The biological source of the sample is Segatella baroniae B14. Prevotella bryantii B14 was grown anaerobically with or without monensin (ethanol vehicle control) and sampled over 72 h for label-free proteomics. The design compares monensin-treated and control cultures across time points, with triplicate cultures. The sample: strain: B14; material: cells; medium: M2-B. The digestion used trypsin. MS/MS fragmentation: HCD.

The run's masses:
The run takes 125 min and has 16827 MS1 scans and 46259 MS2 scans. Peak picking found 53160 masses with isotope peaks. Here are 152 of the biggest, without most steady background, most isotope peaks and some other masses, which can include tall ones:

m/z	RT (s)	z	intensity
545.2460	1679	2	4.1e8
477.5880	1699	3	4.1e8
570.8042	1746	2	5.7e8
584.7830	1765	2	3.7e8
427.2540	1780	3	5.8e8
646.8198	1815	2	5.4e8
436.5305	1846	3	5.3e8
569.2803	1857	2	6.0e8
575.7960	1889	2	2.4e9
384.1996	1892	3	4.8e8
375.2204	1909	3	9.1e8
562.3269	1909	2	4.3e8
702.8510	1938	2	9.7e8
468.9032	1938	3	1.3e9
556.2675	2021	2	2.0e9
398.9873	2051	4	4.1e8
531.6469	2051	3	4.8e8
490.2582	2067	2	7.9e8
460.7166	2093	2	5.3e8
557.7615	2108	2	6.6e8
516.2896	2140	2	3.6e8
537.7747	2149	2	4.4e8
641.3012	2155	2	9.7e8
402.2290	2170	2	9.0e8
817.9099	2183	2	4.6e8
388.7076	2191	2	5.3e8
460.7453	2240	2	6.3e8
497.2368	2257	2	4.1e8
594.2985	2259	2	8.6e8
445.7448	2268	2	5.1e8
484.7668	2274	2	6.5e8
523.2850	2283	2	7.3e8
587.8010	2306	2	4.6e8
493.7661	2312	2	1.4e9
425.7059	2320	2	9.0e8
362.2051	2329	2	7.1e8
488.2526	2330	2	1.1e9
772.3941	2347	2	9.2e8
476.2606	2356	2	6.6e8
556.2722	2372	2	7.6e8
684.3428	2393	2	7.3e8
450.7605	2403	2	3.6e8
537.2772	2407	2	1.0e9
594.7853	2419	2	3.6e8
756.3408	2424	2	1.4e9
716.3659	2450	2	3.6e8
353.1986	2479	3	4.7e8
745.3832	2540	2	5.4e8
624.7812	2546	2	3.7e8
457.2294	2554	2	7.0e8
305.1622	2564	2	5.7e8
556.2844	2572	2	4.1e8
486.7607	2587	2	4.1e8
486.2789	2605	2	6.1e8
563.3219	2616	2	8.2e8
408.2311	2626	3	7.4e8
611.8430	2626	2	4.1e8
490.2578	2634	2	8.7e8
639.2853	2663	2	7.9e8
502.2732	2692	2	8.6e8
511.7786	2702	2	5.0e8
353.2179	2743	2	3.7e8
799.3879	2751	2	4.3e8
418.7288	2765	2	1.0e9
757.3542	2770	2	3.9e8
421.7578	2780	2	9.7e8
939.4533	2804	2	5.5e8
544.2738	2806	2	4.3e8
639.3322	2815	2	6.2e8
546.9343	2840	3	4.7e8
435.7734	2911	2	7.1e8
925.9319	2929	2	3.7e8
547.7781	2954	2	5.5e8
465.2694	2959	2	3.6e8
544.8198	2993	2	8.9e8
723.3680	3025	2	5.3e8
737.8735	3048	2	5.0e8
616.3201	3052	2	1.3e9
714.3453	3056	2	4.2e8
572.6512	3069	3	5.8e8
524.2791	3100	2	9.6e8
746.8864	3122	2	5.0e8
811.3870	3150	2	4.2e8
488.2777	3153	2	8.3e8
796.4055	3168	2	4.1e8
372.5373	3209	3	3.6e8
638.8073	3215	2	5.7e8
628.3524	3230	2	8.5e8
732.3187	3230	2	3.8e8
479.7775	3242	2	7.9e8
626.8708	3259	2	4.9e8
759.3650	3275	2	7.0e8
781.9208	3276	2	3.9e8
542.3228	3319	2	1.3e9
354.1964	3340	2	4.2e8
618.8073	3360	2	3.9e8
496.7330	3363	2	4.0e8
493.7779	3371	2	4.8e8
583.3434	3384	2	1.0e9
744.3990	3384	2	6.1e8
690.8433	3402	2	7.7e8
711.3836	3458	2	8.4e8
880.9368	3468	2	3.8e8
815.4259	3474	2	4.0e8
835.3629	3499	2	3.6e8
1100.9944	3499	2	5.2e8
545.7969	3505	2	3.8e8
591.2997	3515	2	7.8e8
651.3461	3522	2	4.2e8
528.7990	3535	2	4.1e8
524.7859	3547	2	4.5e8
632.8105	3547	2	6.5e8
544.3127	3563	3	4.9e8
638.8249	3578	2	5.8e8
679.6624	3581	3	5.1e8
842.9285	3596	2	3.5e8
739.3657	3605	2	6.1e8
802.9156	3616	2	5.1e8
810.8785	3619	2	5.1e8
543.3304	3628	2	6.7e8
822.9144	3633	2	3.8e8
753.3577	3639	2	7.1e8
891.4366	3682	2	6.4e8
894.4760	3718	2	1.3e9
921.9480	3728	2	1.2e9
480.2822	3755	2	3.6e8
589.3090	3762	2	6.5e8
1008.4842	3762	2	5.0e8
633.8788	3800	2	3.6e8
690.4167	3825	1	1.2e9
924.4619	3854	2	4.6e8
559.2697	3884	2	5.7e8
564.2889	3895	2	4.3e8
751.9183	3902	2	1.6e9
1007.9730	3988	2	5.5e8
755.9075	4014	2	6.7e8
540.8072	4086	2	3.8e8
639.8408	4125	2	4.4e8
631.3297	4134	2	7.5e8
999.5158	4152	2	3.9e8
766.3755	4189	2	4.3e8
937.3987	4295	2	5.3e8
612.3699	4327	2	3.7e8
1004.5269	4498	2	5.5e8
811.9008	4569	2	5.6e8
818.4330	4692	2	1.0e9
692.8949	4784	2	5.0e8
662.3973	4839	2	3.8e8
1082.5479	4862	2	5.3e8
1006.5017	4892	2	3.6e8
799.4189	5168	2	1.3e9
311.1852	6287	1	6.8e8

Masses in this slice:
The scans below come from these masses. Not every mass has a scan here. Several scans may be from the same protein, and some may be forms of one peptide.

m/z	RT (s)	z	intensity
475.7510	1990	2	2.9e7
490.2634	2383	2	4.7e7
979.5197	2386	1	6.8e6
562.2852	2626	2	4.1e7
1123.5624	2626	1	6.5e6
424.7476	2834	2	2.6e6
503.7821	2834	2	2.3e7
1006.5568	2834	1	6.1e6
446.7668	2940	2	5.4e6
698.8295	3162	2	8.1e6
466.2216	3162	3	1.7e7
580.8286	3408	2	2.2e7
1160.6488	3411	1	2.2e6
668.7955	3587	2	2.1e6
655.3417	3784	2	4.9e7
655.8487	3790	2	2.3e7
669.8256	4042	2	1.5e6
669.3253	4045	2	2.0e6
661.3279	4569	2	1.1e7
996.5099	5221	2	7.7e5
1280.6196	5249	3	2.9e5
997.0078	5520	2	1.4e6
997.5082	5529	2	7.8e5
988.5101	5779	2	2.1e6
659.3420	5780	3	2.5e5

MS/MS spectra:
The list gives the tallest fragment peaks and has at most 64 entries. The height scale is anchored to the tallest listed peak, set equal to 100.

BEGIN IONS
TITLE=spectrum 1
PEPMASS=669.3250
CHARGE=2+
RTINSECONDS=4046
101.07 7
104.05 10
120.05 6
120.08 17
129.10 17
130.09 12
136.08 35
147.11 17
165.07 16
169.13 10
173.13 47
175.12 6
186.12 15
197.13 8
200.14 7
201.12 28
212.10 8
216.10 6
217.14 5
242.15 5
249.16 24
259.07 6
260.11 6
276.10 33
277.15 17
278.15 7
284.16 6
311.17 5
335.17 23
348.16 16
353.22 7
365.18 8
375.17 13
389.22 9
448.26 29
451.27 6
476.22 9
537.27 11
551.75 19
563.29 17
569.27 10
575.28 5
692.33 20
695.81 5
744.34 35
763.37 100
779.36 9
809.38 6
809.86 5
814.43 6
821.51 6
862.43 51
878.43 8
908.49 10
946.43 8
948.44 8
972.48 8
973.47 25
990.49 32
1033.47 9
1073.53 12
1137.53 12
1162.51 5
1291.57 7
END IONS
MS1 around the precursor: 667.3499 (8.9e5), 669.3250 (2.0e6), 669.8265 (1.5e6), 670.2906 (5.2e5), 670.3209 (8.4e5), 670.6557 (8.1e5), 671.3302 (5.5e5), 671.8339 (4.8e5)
Annotated peaks: y1+ (147.11) | y2+ (278.15) | y3+ (335.17) | y4+ (448.26) | y5+ (563.29) | y6+ (692.33) | y7+ (763.37) | y8+ (862.43) | y9+ (990.49) | y10+ (1137.53) | y10++ (569.27) | b2+ (201.12) | b3+ (348.16) | b4+ (476.22) | b5+ (575.28) | y1-H2O+ (129.10) | y1-NH3+ (130.09) | y9-H2O+ (972.48) | y9-NH3+ (973.47) | y10-CH4SO+ (1073.53) | y10-CH4SO++ (537.27) | b3-CH4SO+ (284.16) | a2+ (173.13) | int(M(+15.99)Q) (276.10) | int(M(+15.99)QV) (375.17) | immonium Q (101.07) | immonium M (104.05)
Best hit: SLM(+15.99)QVAEDLGMK
Probability correct: 99%
Also possible: none found

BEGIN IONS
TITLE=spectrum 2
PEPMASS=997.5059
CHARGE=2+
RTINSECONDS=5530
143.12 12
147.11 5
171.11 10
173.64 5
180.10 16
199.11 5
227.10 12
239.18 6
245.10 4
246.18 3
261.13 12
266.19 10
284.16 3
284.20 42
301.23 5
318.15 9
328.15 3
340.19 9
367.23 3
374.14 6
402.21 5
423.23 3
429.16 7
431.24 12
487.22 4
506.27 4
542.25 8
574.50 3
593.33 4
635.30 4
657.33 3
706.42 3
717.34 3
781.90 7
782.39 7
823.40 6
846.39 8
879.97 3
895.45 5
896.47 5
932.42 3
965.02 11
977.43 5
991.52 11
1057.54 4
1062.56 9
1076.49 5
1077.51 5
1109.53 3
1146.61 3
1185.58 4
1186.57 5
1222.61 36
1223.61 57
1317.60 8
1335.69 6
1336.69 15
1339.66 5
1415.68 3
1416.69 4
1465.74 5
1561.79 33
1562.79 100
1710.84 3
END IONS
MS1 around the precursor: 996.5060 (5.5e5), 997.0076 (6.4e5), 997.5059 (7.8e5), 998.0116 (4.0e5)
Annotated peaks: y1+ (147.11) | y2+ (246.18) | y4+ (506.27) | y5+ (635.30) | y6+ (782.39) | y7+ (895.45) | y10+ (1222.61) | y11+ (1335.69) | y13+ (1561.79) | b2+ (171.11) | b3+ (284.20) | b4+ (431.24) | b6+ (657.33) | y14-NH3++ (846.39) | b3-H2O+ (266.19) | b6-CH4SO+ (593.33) | b7-CH4SO+ (706.42) | a2+ (143.12) | int(PTE) (328.15) | int(PEL) (340.19) | int(M(+15.99)PE) (374.14) | int(LM(+15.99)PE) (487.22) | int(PTELFE) (717.34) | y10+ isotope (1223.61) | y11+ isotope (1336.69) | y13+ isotope (1562.79)
Best hit: GILM(+15.99)PELPTELFEEMVK picked at isotope +2
Probability correct: 99%
Also possible: none found

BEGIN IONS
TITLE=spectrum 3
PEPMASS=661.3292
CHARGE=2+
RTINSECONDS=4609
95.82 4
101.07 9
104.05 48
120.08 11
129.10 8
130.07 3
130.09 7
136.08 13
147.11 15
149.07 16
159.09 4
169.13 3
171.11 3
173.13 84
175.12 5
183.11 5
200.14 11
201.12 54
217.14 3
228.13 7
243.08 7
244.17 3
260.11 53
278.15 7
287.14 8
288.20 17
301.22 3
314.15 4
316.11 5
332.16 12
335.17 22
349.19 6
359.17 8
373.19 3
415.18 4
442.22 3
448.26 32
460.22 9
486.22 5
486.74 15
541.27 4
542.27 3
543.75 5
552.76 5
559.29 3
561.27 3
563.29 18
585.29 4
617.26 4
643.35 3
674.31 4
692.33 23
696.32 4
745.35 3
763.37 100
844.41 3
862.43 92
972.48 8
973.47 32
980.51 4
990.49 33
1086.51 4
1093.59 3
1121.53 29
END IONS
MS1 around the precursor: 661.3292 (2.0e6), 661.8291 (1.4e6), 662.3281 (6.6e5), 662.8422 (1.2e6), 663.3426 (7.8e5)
Against scan 1, the neutral mass is about 15.99 Da lighter. Recurring here: that scan's y2+, y3+, y4+, y5+, y6+, y7+, y8+ and y9+. Moved by the same mass, divided by the ion's charge: scan 1's b3+ to 332.16, b4+ to 460.22, b5+ to 559.29, y10+ to 1121.53, y10++ to 561.27.
Annotated peaks: y1+ (147.11) | y2+ (278.15) | y3+ (335.17) | y4+ (448.26) | y5+ (563.29) | y6+ (692.33) | y7+ (763.37) | y8+ (862.43) | y9+ (990.49) | y10+ (1121.53) | y10++ (561.27) | b2+ (201.12) | b3+ (332.16) | b4+ (460.22) | b5+ (559.29) | y1-H2O+ (129.10) | y1-NH3+ (130.09) | y7-H2O+ (745.35) | y9-H2O+ (972.48) | y9-NH3+ (973.47) | y9-H2O++ (486.74) | y10-NH3++ (552.76) | b2-H2O+ (183.11) | b3-H2O+ (314.15) | b4-H2O+ (442.22) | b5-NH3+ (542.27) | a2+ (173.13) | int(VA) (171.11) | int(QV-CO) (200.14) | int(QV) (228.13) | int(MQ) (260.11) | int(AED) (316.11) | int(MQV) (359.17) | int(VAED) (415.18) | immonium Q (101.07) | immonium M (104.05)
Best hit: SLMQVAEDLGMK
Probability correct: 99%
Also possible: none found

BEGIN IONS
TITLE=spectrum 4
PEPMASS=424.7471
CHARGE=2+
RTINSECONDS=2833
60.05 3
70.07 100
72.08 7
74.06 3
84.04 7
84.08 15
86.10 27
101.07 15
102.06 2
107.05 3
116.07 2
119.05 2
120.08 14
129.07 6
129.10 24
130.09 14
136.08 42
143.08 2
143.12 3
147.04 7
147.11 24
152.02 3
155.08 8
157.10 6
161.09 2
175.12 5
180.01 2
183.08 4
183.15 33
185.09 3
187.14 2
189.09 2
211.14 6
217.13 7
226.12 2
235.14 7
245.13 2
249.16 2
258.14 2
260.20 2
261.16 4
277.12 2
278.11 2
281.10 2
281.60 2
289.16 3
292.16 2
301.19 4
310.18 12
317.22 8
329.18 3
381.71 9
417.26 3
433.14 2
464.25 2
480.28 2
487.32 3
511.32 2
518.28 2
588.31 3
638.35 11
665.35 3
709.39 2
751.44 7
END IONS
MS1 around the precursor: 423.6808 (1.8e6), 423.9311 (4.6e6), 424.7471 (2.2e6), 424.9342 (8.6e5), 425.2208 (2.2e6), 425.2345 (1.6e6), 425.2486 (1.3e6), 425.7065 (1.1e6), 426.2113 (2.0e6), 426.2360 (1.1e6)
Annotated peaks: y1+ (147.11) | y2+ (310.18) | y4+ (480.28) | y6+ (638.35) | y7+ (751.44) | b2+ (211.14) | y1-H2O+ (129.10) | y1-NH3+ (130.09) | y2-H2O+ (292.16) | a2+ (183.15) | int(LGTG) (329.18) | immonium P (70.07) | immonium T (74.06) | immonium K-NH3 (84.08) | immonium L/I (86.10) | immonium Y (136.08)
Best hit: PLGTGIYK
Probability correct: 95%
Also possible: none found

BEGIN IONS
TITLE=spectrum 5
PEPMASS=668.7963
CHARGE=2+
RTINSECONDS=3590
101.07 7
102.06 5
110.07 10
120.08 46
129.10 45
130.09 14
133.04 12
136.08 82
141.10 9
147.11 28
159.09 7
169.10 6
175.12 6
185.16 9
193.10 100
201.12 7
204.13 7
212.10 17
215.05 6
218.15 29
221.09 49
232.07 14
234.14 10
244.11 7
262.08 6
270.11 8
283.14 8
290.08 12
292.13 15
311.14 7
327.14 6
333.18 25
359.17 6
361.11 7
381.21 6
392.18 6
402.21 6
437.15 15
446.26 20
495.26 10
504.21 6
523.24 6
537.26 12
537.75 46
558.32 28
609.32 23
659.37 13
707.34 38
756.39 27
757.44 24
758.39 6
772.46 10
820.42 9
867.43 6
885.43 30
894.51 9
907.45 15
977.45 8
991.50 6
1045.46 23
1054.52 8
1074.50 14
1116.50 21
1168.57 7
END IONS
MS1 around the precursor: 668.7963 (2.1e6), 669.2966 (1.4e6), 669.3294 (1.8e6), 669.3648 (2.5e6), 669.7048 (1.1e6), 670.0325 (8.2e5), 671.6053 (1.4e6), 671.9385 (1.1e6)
Annotated peaks: y1+ (147.11) | y2+ (218.15) | y3+ (333.18) | y4+ (446.26) | y5+ (609.32) | y6+ (756.39) | y7+ (885.43) | y8+ (1045.46) | y8++ (523.24) | y9+ (1116.50) | b2+ (221.09) | b3+ (292.13) | y1-H2O+ (129.10) | y1-NH3+ (130.09) | y2-NH3+ (201.12) | y7-H2O+ (867.43) | a2+ (193.10) | int(AC(+57.02)) (232.07) | int(C(+57.02)E-CO) (262.08) | int(C(+57.02)E) (290.08) | int(FY) (311.14) | int(AC(+57.02)E) (361.11) | int(YLD) (392.18) | int(C(+57.02)EF) (437.15) | immonium E (102.06) | immonium F (120.08) | immonium C(cam) (133.04) | immonium Y (136.08)
Best hit: GYAC(+57.02)EFYLDAK
Probability correct: 99%
Also possible: none found
Likely co-fragmented peptide: APNFSLPDYQGK (2+), giving b2+ (169.10) | y2+ (204.13) | b3+ (283.14) | y4+ (495.26) | y6+ (707.34) | y7+ (820.42) | y8+ (907.45) | y9+ (1054.52) | y10+ (1168.57)

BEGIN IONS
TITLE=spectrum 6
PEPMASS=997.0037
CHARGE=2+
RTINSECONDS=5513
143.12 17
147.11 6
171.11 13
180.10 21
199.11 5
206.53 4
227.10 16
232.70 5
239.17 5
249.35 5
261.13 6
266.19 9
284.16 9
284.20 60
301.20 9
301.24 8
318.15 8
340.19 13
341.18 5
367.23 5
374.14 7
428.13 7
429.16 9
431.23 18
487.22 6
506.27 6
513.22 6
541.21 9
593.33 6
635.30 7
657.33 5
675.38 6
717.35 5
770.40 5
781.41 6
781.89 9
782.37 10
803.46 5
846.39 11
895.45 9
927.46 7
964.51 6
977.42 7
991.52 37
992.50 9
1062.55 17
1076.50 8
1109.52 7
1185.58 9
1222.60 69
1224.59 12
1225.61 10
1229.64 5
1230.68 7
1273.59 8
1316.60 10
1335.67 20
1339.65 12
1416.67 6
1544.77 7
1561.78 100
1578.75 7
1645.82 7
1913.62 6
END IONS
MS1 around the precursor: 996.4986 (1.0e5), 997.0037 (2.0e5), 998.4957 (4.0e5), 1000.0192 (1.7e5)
Annotated peaks: y1+ (147.11) | y4+ (506.27) | y5+ (635.30) | y6+ (782.37) | y7+ (895.45) | y10+ (1222.60) | y11+ (1335.67) | y13+ (1561.78) | b2+ (171.11) | b3+ (284.20) | b4+ (431.23) | b6+ (657.33) | b7+ (770.40) | y13-NH3+ (1544.77) | y14-NH3++ (846.39) | b3-H2O+ (266.19) | b4-CH4SO+ (367.23) | b6-CH4SO+ (593.33) | b8-CH4SO+ (803.46) | a2+ (143.12) | int(PT) (199.11) | int(PE) (227.10) | int(LM(+15.99)) (261.13) | int(PEL) (340.19) | int(M(+15.99)PE) (374.14) | int(LM(+15.99)PE) (487.22) | int(PTELFE) (717.35)
Best hit: GILM(+15.99)PELPTELFEEMVK picked at isotope +1
Probability correct: 99%
Also possible: none found

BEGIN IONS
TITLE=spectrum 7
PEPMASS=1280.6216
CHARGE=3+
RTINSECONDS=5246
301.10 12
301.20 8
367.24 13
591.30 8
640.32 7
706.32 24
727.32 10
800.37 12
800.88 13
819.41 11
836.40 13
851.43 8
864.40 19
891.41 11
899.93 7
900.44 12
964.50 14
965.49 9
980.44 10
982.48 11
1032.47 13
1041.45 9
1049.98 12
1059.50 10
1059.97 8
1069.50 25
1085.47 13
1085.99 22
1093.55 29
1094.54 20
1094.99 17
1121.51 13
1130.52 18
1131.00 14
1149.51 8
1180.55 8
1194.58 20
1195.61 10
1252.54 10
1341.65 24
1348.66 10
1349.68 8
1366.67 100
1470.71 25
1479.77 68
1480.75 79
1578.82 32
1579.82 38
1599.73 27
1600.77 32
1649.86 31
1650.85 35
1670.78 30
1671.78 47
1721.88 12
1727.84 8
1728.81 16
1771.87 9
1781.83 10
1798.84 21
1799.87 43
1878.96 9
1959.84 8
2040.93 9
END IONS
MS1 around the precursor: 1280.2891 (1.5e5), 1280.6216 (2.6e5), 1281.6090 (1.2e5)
Annotated peaks: y5+ (591.30) | y6+ (706.32) | y7+ (819.41) | y8+ (982.48) | y9+ (1069.50) | y11++ (640.32) | y12+ (1366.67) | y13+ (1479.77) | y14+ (1578.82) | y15+ (1649.86) | y18+ (1878.96) | b3+ (367.24) | b7+ (851.43) | b8+ (964.50) | b9+ (1093.55) | b10+ (1194.58) | b11+ (1341.65) | b12+ (1470.71) | b13+ (1599.73) | b13++ (800.37) | b14+ (1670.78) | b15++ (864.40) | b16+ (1798.84) | b16++ (899.93) | y12-H2O+ (1348.66) | b16-NH3+ (1781.83) | b16-NH3++ (891.41) | b19-H2O++ (1049.98) | b20-H2O++ (1085.47) | b20-NH3++ (1085.99) | b21-NH3++ (1121.51) | b32-H2O++ (1728.81) | b13++ isotope (800.88) | y14+ isotope (1579.82) | y15+ isotope (1650.85) | b14+ isotope (1671.78)
Best hit: RPIPEEELETFEEAGAC(+57.02)GTAAVISPISYIDDLDTK picked at isotope +3
Probability correct: 99%
Also possible: none found

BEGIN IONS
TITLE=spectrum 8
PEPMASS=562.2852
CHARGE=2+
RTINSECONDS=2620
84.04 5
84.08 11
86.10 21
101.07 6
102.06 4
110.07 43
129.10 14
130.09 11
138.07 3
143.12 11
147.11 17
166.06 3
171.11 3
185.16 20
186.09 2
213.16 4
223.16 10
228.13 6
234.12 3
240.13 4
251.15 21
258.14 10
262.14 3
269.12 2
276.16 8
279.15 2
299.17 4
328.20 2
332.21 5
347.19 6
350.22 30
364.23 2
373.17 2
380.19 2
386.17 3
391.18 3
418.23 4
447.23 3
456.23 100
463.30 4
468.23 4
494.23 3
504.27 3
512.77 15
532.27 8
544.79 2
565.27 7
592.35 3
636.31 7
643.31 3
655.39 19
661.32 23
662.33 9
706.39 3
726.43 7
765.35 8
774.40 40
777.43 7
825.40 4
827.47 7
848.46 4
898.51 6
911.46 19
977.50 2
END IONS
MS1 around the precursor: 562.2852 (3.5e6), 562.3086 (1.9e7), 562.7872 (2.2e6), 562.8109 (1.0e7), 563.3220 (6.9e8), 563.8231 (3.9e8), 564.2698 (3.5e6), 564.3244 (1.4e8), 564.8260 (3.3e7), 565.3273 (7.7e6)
Annotated peaks: y1+ (147.11) | y2+ (262.14) | y3+ (391.18) | y4+ (504.27) | y7+ (825.40) | b2+ (171.11) | b3+ (299.17) | y1-H2O+ (129.10) | y1-NH3+ (130.09) | y3-H2O+ (373.17) | y8-H2O++ (468.23) | a2+ (143.12) | immonium E-H2O (84.04) | immonium K-NH3 (84.08) | immonium L/I (86.10) | immonium Q (101.07) | immonium E (102.06)
Best hit: GIQYGTIEDK
Probability correct: 99%
Also possible: none found

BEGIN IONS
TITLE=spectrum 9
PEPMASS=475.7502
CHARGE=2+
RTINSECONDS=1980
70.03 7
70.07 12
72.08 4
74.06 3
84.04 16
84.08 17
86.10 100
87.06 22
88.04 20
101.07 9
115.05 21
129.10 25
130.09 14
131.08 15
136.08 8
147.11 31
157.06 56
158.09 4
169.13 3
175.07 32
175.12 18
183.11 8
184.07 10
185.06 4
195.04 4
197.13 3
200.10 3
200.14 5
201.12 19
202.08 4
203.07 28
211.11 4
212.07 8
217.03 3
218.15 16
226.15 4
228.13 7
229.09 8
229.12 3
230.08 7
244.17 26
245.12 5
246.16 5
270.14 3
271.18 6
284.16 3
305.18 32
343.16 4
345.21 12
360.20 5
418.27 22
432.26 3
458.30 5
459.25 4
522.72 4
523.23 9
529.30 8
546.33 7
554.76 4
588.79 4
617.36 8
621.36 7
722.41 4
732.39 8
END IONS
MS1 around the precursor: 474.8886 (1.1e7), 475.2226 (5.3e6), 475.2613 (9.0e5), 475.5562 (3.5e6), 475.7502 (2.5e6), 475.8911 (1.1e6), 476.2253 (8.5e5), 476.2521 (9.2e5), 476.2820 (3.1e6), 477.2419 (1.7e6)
Annotated peaks: y1+ (147.11) | y2+ (244.17) | y3+ (345.21) | y4+ (458.30) | y5+ (621.36) | y6+ (722.41) | b2+ (229.09) | y1-H2O+ (129.10) | y1-NH3+ (130.09) | y2-H2O+ (226.15) | b2-NH3+ (212.07) | a1+ (87.06) | immonium P (70.07) | immonium T (74.06) | immonium K-NH3 (84.08) | immonium L/I (86.10) | immonium Y (136.08)
Best hit: NNTYITPK
Probability correct: 99%
Also possible: none found

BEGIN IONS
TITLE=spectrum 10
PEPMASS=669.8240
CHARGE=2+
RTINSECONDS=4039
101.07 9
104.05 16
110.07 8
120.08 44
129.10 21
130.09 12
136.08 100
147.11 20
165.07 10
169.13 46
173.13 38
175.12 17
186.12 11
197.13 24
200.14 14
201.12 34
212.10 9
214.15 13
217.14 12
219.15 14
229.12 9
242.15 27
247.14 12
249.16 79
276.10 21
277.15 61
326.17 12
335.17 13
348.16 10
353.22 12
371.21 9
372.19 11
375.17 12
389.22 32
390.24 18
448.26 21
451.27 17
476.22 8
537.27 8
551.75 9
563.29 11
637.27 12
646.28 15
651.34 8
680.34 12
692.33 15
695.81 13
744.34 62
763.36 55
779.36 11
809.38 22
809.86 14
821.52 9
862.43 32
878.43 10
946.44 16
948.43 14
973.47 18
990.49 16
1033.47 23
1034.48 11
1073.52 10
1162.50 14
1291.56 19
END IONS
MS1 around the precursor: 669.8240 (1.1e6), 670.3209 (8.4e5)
Annotated peaks: y1+ (147.11) | y3+ (335.17) | y4+ (448.26) | y5+ (563.29) | y6+ (692.33) | y7+ (763.36) | y8+ (862.43) | y9+ (990.49) | b2+ (201.12) | b3+ (348.16) | b4+ (476.22) | y1-H2O+ (129.10) | y1-NH3+ (130.09) | y9-NH3+ (973.47) | y10-CH4SO+ (1073.52) | a2+ (173.13) | int(M(+15.99)QV) (375.17) | immonium Q (101.07) | immonium M (104.05)
Best hit: SLM(+15.99)QVAEDLGMK picked at isotope +1
Probability correct: 99%
Also possible: none found

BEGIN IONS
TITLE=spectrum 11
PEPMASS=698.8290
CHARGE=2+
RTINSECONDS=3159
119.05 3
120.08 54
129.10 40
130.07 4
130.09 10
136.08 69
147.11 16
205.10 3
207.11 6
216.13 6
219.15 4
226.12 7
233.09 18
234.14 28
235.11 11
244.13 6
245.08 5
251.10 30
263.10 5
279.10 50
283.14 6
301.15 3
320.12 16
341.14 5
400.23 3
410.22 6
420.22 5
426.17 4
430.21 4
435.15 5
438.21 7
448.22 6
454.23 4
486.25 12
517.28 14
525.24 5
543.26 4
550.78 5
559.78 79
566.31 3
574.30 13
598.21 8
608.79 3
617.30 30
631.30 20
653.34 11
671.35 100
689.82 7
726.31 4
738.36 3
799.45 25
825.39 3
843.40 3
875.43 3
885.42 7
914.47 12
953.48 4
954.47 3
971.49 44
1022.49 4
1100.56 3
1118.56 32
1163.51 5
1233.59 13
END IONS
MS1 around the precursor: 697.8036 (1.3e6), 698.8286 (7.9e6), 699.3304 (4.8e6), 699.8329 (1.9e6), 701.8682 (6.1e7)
Annotated peaks: y1+ (147.11) | y2+ (234.14) | y3+ (420.22) | y4+ (517.28) | y5+ (574.30) | y6+ (671.35) | y7+ (799.45) | y7++ (400.23) | y8+ (914.47) | y9+ (971.49) | y9++ (486.25) | y10+ (1118.56) | y10++ (559.78) | y11+ (1233.59) | y11++ (617.30) | b2+ (279.10) | b3+ (426.17) | b5+ (598.21) | b6+ (726.31) | b10+ (1163.51) | y1-H2O+ (129.10) | y1-NH3+ (130.09) | y2-H2O+ (216.13) | y6-H2O+ (653.34) | y9-H2O+ (953.48) | y9-NH3+ (954.47) | y10-H2O+ (1100.56) | y10-H2O++ (550.78) | y11-NH3++ (608.79) | a2+ (251.10) | precursor-H2O++ (689.82) | int(FG) (205.10) | int(DF-CO) (235.11) | int(DK) (244.13) | int(DF) (263.10) | int(GDK) (301.15) | int(DFG) (320.12) | int(DFGD) (435.15) | int(PGPW) (438.21) | int(FGDK) (448.22) | int(PGPWS) (525.24) | immonium F (120.08) | immonium Y (136.08)
Best hit: YDFGDKPGPWSK
Probability correct: 99%
Also possible: none found

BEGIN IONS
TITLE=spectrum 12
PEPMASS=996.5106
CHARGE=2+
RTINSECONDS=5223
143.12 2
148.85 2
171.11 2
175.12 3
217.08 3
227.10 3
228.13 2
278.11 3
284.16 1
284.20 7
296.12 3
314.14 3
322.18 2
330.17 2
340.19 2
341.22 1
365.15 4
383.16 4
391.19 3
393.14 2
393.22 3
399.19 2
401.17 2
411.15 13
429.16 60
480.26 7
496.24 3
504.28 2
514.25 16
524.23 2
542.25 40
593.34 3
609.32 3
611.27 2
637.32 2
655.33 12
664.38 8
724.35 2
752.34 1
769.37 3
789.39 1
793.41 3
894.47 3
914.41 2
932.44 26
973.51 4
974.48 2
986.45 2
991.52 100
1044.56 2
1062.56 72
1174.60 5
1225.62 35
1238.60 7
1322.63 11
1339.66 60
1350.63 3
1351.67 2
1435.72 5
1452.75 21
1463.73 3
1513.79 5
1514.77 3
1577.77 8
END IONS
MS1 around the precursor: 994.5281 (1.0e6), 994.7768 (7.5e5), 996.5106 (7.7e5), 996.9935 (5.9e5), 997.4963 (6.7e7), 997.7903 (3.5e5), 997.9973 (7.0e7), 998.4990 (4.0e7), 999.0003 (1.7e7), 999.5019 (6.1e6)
Annotated peaks: y10+ (1238.60) | y11+ (1351.67) | y13+ (1577.77) | y13++ (789.39) | b2+ (171.11) | b3+ (284.20) | y10-CH4SO+ (1174.60) | y13-CH4SO+ (1513.79) | b13-H2O+ (1452.75) | a2+ (143.12)
Best hit: GILMPELPTELFEEM(+15.99)VK
Probability correct: 50%
Also possible: none found

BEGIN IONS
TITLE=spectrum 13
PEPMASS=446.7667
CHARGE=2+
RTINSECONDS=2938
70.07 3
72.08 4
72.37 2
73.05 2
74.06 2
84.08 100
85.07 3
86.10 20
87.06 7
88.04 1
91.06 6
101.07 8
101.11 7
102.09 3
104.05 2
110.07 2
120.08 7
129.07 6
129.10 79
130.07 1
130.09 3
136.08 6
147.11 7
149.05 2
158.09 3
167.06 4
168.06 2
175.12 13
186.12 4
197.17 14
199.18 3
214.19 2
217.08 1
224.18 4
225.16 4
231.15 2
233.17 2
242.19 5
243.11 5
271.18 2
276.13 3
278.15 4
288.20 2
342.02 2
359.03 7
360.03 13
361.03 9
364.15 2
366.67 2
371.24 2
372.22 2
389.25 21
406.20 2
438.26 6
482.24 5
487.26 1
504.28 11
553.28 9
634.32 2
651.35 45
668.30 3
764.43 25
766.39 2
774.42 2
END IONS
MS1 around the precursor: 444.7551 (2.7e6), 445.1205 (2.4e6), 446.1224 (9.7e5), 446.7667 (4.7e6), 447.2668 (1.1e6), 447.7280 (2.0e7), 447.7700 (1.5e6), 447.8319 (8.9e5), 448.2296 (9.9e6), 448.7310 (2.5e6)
Annotated peaks: y1+ (175.12) | y2+ (288.20) | y5+ (651.35) | y6+ (764.43) | b2+ (242.19) | b3+ (389.25) | b4+ (504.28) | y1-NH3+ (158.09) | y2-NH3+ (271.18) | y5-NH3+ (634.32) | b2-H2O+ (224.18) | b2-NH3+ (225.16) | b3-H2O+ (371.24) | b4-NH3+ (487.26) | a1+ (101.11) | a2+ (214.19) | precursor-NH3++ (438.26) | int(FDT) (364.15) | immonium T (74.06) | immonium K-NH3 (84.08) | immonium L/I (86.10) | immonium D (88.04) | immonium F (120.08)
Best hit: KLFDTLR
Probability correct: 99%
Also possible: none found
Likely co-fragmented peptide: GANVAGFMK (2+), giving b2+ (129.07) | y1+ (147.11) | b3+ (243.11) | y2+ (278.15) | y4+ (482.24) | y5+ (553.28) | y7+ (766.39)

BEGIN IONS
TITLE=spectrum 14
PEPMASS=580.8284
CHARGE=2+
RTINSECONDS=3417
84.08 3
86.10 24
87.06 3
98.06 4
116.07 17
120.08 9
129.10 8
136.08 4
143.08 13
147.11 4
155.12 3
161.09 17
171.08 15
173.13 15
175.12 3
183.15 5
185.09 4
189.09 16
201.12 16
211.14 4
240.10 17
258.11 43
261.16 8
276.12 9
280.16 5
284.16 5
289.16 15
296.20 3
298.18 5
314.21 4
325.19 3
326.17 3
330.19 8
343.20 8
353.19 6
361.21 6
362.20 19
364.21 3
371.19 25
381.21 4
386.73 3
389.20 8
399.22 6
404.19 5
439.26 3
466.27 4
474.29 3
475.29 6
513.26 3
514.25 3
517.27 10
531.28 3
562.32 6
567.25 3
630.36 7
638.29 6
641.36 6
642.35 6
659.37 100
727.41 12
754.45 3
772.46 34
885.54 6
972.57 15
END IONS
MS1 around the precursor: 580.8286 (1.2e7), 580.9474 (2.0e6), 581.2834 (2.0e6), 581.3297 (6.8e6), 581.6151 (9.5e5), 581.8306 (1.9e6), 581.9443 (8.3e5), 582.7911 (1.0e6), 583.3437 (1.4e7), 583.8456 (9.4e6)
Annotated peaks: y1+ (147.11) | y2+ (261.16) | y3+ (362.20) | y4+ (475.29) | y5+ (562.32) | y6+ (659.37) | y6++ (330.19) | y7+ (772.46) | y7++ (386.73) | y8+ (885.54) | y9+ (972.57) | b2+ (189.09) | b3+ (276.12) | b4+ (389.20) | y1-H2O+ (129.10) | y6-H2O+ (641.36) | y6-NH3+ (642.35) | y7-H2O+ (754.45) | b2-H2O+ (171.08) | b3-H2O+ (258.11) | b4-H2O+ (371.19) | a2+ (161.09) | a4+ (361.21) | int(SI-CO) (173.13) | int(LP-CO) (183.15) | int(PS) (185.09) | int(SI) (201.12) | int(LP) (211.14) | int(LPS-H2O) (280.16) | int(SIL-H2O) (296.20) | int(LPS) (298.18) | int(SIL) (314.21) | int(PSIT) (399.22) | int(PSITN) (513.26) | immonium K-NH3 (84.08) | immonium L/I (86.10) | immonium N (87.06)
Best hit: STSILPSITNK
Probability correct: 99%
Also possible: none found

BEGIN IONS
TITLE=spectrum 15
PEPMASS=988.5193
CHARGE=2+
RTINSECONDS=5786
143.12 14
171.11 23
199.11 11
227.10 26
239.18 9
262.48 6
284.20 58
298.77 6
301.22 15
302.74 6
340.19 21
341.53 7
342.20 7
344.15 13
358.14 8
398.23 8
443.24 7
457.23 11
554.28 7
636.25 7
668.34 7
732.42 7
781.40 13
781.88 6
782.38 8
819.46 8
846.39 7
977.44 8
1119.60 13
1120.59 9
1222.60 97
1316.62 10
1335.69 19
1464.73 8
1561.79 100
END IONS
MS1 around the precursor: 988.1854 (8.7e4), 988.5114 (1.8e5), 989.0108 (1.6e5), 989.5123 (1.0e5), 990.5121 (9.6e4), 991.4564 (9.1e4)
Annotated peaks: y6+ (782.38) | y10+ (1222.60) | y11+ (1335.69) | y11++ (668.34) | y12+ (1464.73) | y13+ (1561.79) | y13++ (781.40) | b2+ (171.11) | b3+ (284.20) | y9-H2O++ (554.28) | a2+ (143.12) | int(PT) (199.11) | int(PE) (227.10) | int(PEL) (340.19) | int(MPE) (358.14)
Best hit: GILMPELPTELFEEMVK
Probability correct: 90%
Also possible: none found

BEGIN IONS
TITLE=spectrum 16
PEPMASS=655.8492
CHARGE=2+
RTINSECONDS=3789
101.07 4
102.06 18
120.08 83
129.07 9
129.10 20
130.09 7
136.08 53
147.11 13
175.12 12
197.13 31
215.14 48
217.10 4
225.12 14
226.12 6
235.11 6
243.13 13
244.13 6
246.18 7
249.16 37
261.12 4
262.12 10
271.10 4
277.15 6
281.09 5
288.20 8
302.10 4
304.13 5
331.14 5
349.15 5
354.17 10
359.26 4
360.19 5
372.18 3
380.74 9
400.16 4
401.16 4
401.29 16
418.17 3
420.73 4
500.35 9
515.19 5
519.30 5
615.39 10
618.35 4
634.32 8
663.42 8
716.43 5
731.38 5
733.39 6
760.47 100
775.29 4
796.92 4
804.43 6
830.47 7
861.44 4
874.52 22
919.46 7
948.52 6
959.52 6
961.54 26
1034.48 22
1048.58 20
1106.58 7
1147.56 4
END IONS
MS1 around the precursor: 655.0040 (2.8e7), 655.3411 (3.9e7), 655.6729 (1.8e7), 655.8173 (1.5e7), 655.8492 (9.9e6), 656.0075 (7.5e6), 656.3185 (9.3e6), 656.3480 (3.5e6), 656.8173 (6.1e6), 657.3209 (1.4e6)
Annotated peaks: y1+ (175.12) | y2+ (288.20) | y3+ (401.29) | y4+ (500.35) | y5+ (663.42) | y6+ (760.47) | y6++ (380.74) | y7+ (874.52) | y8+ (961.54) | y9+ (1048.58) | b3+ (262.12) | b4+ (349.15) | b4-H2O+ (331.14) | b5-H2O+ (418.17) | int(FS-H2O) (217.10) | int(FS) (235.11) | int(PY) (261.12) | int(PYV) (360.19) | immonium F (120.08) | immonium Y (136.08)
Best hit: GGFSSNPYVIIR picked at isotope +1
Probability correct: 99%
Also possible: none found

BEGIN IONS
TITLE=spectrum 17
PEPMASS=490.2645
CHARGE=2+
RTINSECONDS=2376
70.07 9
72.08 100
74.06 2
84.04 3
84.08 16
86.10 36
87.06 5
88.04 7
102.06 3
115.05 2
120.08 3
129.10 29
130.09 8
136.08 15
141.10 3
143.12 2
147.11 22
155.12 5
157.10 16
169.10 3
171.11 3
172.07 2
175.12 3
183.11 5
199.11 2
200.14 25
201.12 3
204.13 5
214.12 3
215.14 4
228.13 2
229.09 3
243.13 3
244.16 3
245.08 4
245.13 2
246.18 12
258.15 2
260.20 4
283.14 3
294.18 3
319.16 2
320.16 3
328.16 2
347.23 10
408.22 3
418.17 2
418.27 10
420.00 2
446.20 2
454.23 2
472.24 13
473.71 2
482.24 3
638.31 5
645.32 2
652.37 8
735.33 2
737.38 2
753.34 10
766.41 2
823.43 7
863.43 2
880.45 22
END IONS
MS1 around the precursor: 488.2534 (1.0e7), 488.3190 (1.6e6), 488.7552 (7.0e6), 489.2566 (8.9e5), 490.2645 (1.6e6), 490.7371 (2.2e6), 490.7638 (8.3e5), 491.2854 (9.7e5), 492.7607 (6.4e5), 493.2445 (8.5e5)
Annotated peaks: y1+ (147.11) | y2+ (260.20) | y3+ (347.23) | y4+ (418.27) | y6+ (652.37) | y7+ (766.41) | y8+ (823.43) | y9+ (880.45) | b2+ (157.10) | b3+ (214.12) | b4+ (328.16) | y1-NH3+ (130.09) | y9-NH3+ (863.43) | a2+ (129.10) | int(GG) (115.05) | int(GN) (172.07) | int(SL-H2O) (183.11) | int(SL) (201.12) | int(GGN) (229.09) | immonium V (72.08) | immonium K-NH3 (84.08) | immonium L/I (86.10) | immonium N (87.06) | immonium Y (136.08)
Best hit: VGGNYAASLK
Probability correct: 99%
Also possible: none found

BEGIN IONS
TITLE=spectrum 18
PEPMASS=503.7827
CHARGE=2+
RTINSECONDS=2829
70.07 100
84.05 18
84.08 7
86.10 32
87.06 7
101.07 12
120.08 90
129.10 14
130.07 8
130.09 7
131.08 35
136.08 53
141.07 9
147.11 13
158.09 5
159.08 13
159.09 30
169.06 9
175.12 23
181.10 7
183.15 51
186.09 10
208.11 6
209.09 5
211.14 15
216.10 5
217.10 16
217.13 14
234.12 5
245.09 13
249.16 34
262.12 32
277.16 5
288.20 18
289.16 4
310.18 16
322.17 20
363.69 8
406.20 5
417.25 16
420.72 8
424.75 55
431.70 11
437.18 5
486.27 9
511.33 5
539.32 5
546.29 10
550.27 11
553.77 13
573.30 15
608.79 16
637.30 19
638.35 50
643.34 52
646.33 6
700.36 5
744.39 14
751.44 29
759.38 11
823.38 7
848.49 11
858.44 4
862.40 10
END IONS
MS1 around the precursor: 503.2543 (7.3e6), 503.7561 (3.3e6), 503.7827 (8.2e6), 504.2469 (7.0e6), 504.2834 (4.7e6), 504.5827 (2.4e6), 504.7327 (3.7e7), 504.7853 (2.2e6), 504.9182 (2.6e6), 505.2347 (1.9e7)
Compared with scan 4, the neutral mass is about 158.07 Da heavier. The two peak together, so the shorter may have broken off the longer in the ion source. The peaks in common include that scan's y1+, y2+, y6+ and y7+.
Annotated peaks: y1+ (147.11) | y2+ (310.18) | y6+ (638.35) | y7+ (751.44) | y8+ (848.49) | y8++ (424.75) | b2+ (159.08) | y1-H2O+ (129.10) | y1-NH3+ (130.09) | b2-H2O+ (141.07) | a2+ (131.08) | int(GTG) (216.10) | int(PLGTGI) (539.32) | immonium P (70.07) | immonium K-NH3 (84.08) | immonium L/I (86.10) | immonium Y (136.08)
Best hit: SAPLGTGIYK
Probability correct: 99%
Also possible: none found
Likely co-fragmented peptide: FNTPEELR (2+), giving y1+ (175.12) | b2+ (262.12) | y2+ (288.20) | y4+ (546.29) | y5+ (643.34) | y6+ (744.39) | y7+ (858.44)

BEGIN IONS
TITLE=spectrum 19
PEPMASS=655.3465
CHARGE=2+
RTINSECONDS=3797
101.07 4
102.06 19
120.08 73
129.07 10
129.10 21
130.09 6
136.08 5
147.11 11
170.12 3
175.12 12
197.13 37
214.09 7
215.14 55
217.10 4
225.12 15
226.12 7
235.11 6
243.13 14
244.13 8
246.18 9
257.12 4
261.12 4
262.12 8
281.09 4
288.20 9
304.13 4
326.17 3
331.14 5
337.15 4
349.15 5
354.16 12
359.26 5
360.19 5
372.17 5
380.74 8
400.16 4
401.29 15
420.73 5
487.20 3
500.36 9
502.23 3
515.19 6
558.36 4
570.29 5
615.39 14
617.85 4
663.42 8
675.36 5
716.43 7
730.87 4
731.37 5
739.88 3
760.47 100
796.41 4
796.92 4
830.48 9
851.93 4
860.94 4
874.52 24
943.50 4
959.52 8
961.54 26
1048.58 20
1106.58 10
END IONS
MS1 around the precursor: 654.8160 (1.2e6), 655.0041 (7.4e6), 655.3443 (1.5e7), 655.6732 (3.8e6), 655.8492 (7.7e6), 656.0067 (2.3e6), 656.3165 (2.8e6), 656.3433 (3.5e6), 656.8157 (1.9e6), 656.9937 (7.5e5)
Annotated peaks: y1+ (175.12) | y2+ (288.20) | y3+ (401.29) | y4+ (500.36) | y5+ (663.42) | y6+ (760.47) | y6++ (380.74) | y7+ (874.52) | y8+ (961.54) | y9+ (1048.58) | b3+ (262.12) | b4+ (349.15) | b4-H2O+ (331.14) | int(FS-H2O) (217.10) | int(FS) (235.11) | int(PY) (261.12) | int(PYV) (360.19) | immonium F (120.08) | immonium Y (136.08)
Best hit: GGFSSNPYVIIR
Probability correct: 99%
Also possible: none found
Likely co-fragmented peptide: EIELEDKFENTGAQLVK (3+), giving y1+ (147.11) | b2+ (243.13) | y2+ (246.18) | y3+ (359.26) | b3+ (372.17) | y5+ (558.36) | y6+ (615.39) | y7+ (716.43) | y8+ (830.48) | y9+ (959.52) | y10+ (1106.58)

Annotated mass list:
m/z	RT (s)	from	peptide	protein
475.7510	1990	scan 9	NNTYITPK	ilvE
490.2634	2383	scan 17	VGGNYAASLK	ilvE
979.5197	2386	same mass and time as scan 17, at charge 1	VGGNYAASLK	ilvE
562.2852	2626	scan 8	GIQYGTIEDK	ilvE
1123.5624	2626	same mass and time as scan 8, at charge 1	GIQYGTIEDK	ilvE
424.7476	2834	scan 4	PLGTGIYK	ilvE
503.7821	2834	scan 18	SAPLGTGIYK	ilvE
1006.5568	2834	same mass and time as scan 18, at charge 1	SAPLGTGIYK	ilvE
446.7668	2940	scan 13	KLFDTLR	ilvE
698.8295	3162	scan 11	YDFGDKPGPWSK	ilvE
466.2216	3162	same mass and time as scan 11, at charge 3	YDFGDKPGPWSK	ilvE
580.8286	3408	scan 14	STSILPSITNK	ilvE
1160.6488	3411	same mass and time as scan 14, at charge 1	STSILPSITNK	ilvE
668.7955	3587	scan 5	GYAC(+57.02)EFYLDAK	ilvE
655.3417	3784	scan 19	GGFSSNPYVIIR	ilvE
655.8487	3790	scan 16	GGFSSNPYVIIR picked at isotope +1	ilvE
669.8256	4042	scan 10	SLM(+15.99)QVAEDLGMK picked at isotope +1	ilvE
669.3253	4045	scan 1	SLM(+15.99)QVAEDLGMK	ilvE
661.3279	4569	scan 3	SLMQVAEDLGMK	ilvE
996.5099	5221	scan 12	GILMPELPTELFEEM(+15.99)VK (only a guess)	ilvE, if the peptide is right
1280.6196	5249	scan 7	RPIPEEELETFEEAGAC(+57.02)GTAAVISPISYIDDLDTK picked at isotope +3	ilvE
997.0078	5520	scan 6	GILM(+15.99)PELPTELFEEMVK picked at isotope +1	ilvE
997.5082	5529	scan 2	GILM(+15.99)PELPTELFEEMVK picked at isotope +2	ilvE
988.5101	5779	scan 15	GILMPELPTELFEEMVK	ilvE
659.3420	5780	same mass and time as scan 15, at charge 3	GILMPELPTELFEEMVK	ilvE

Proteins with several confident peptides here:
- Scans 1, 2, 3, 4, 5, 6, 7, 8, 9, 10, 11, 13, 14, 15, 16, 17, 18 and 19: 13 peptides of Branched-chain-amino-acid aminotransferase (ilvE, D8DVK1, Segatella baroniae). These scans cover residues 87-103, 158-169, 174-193, 202-212, 230-260, 264-298 and 301-329 of its 338 residues. Scan 12 may belong here too.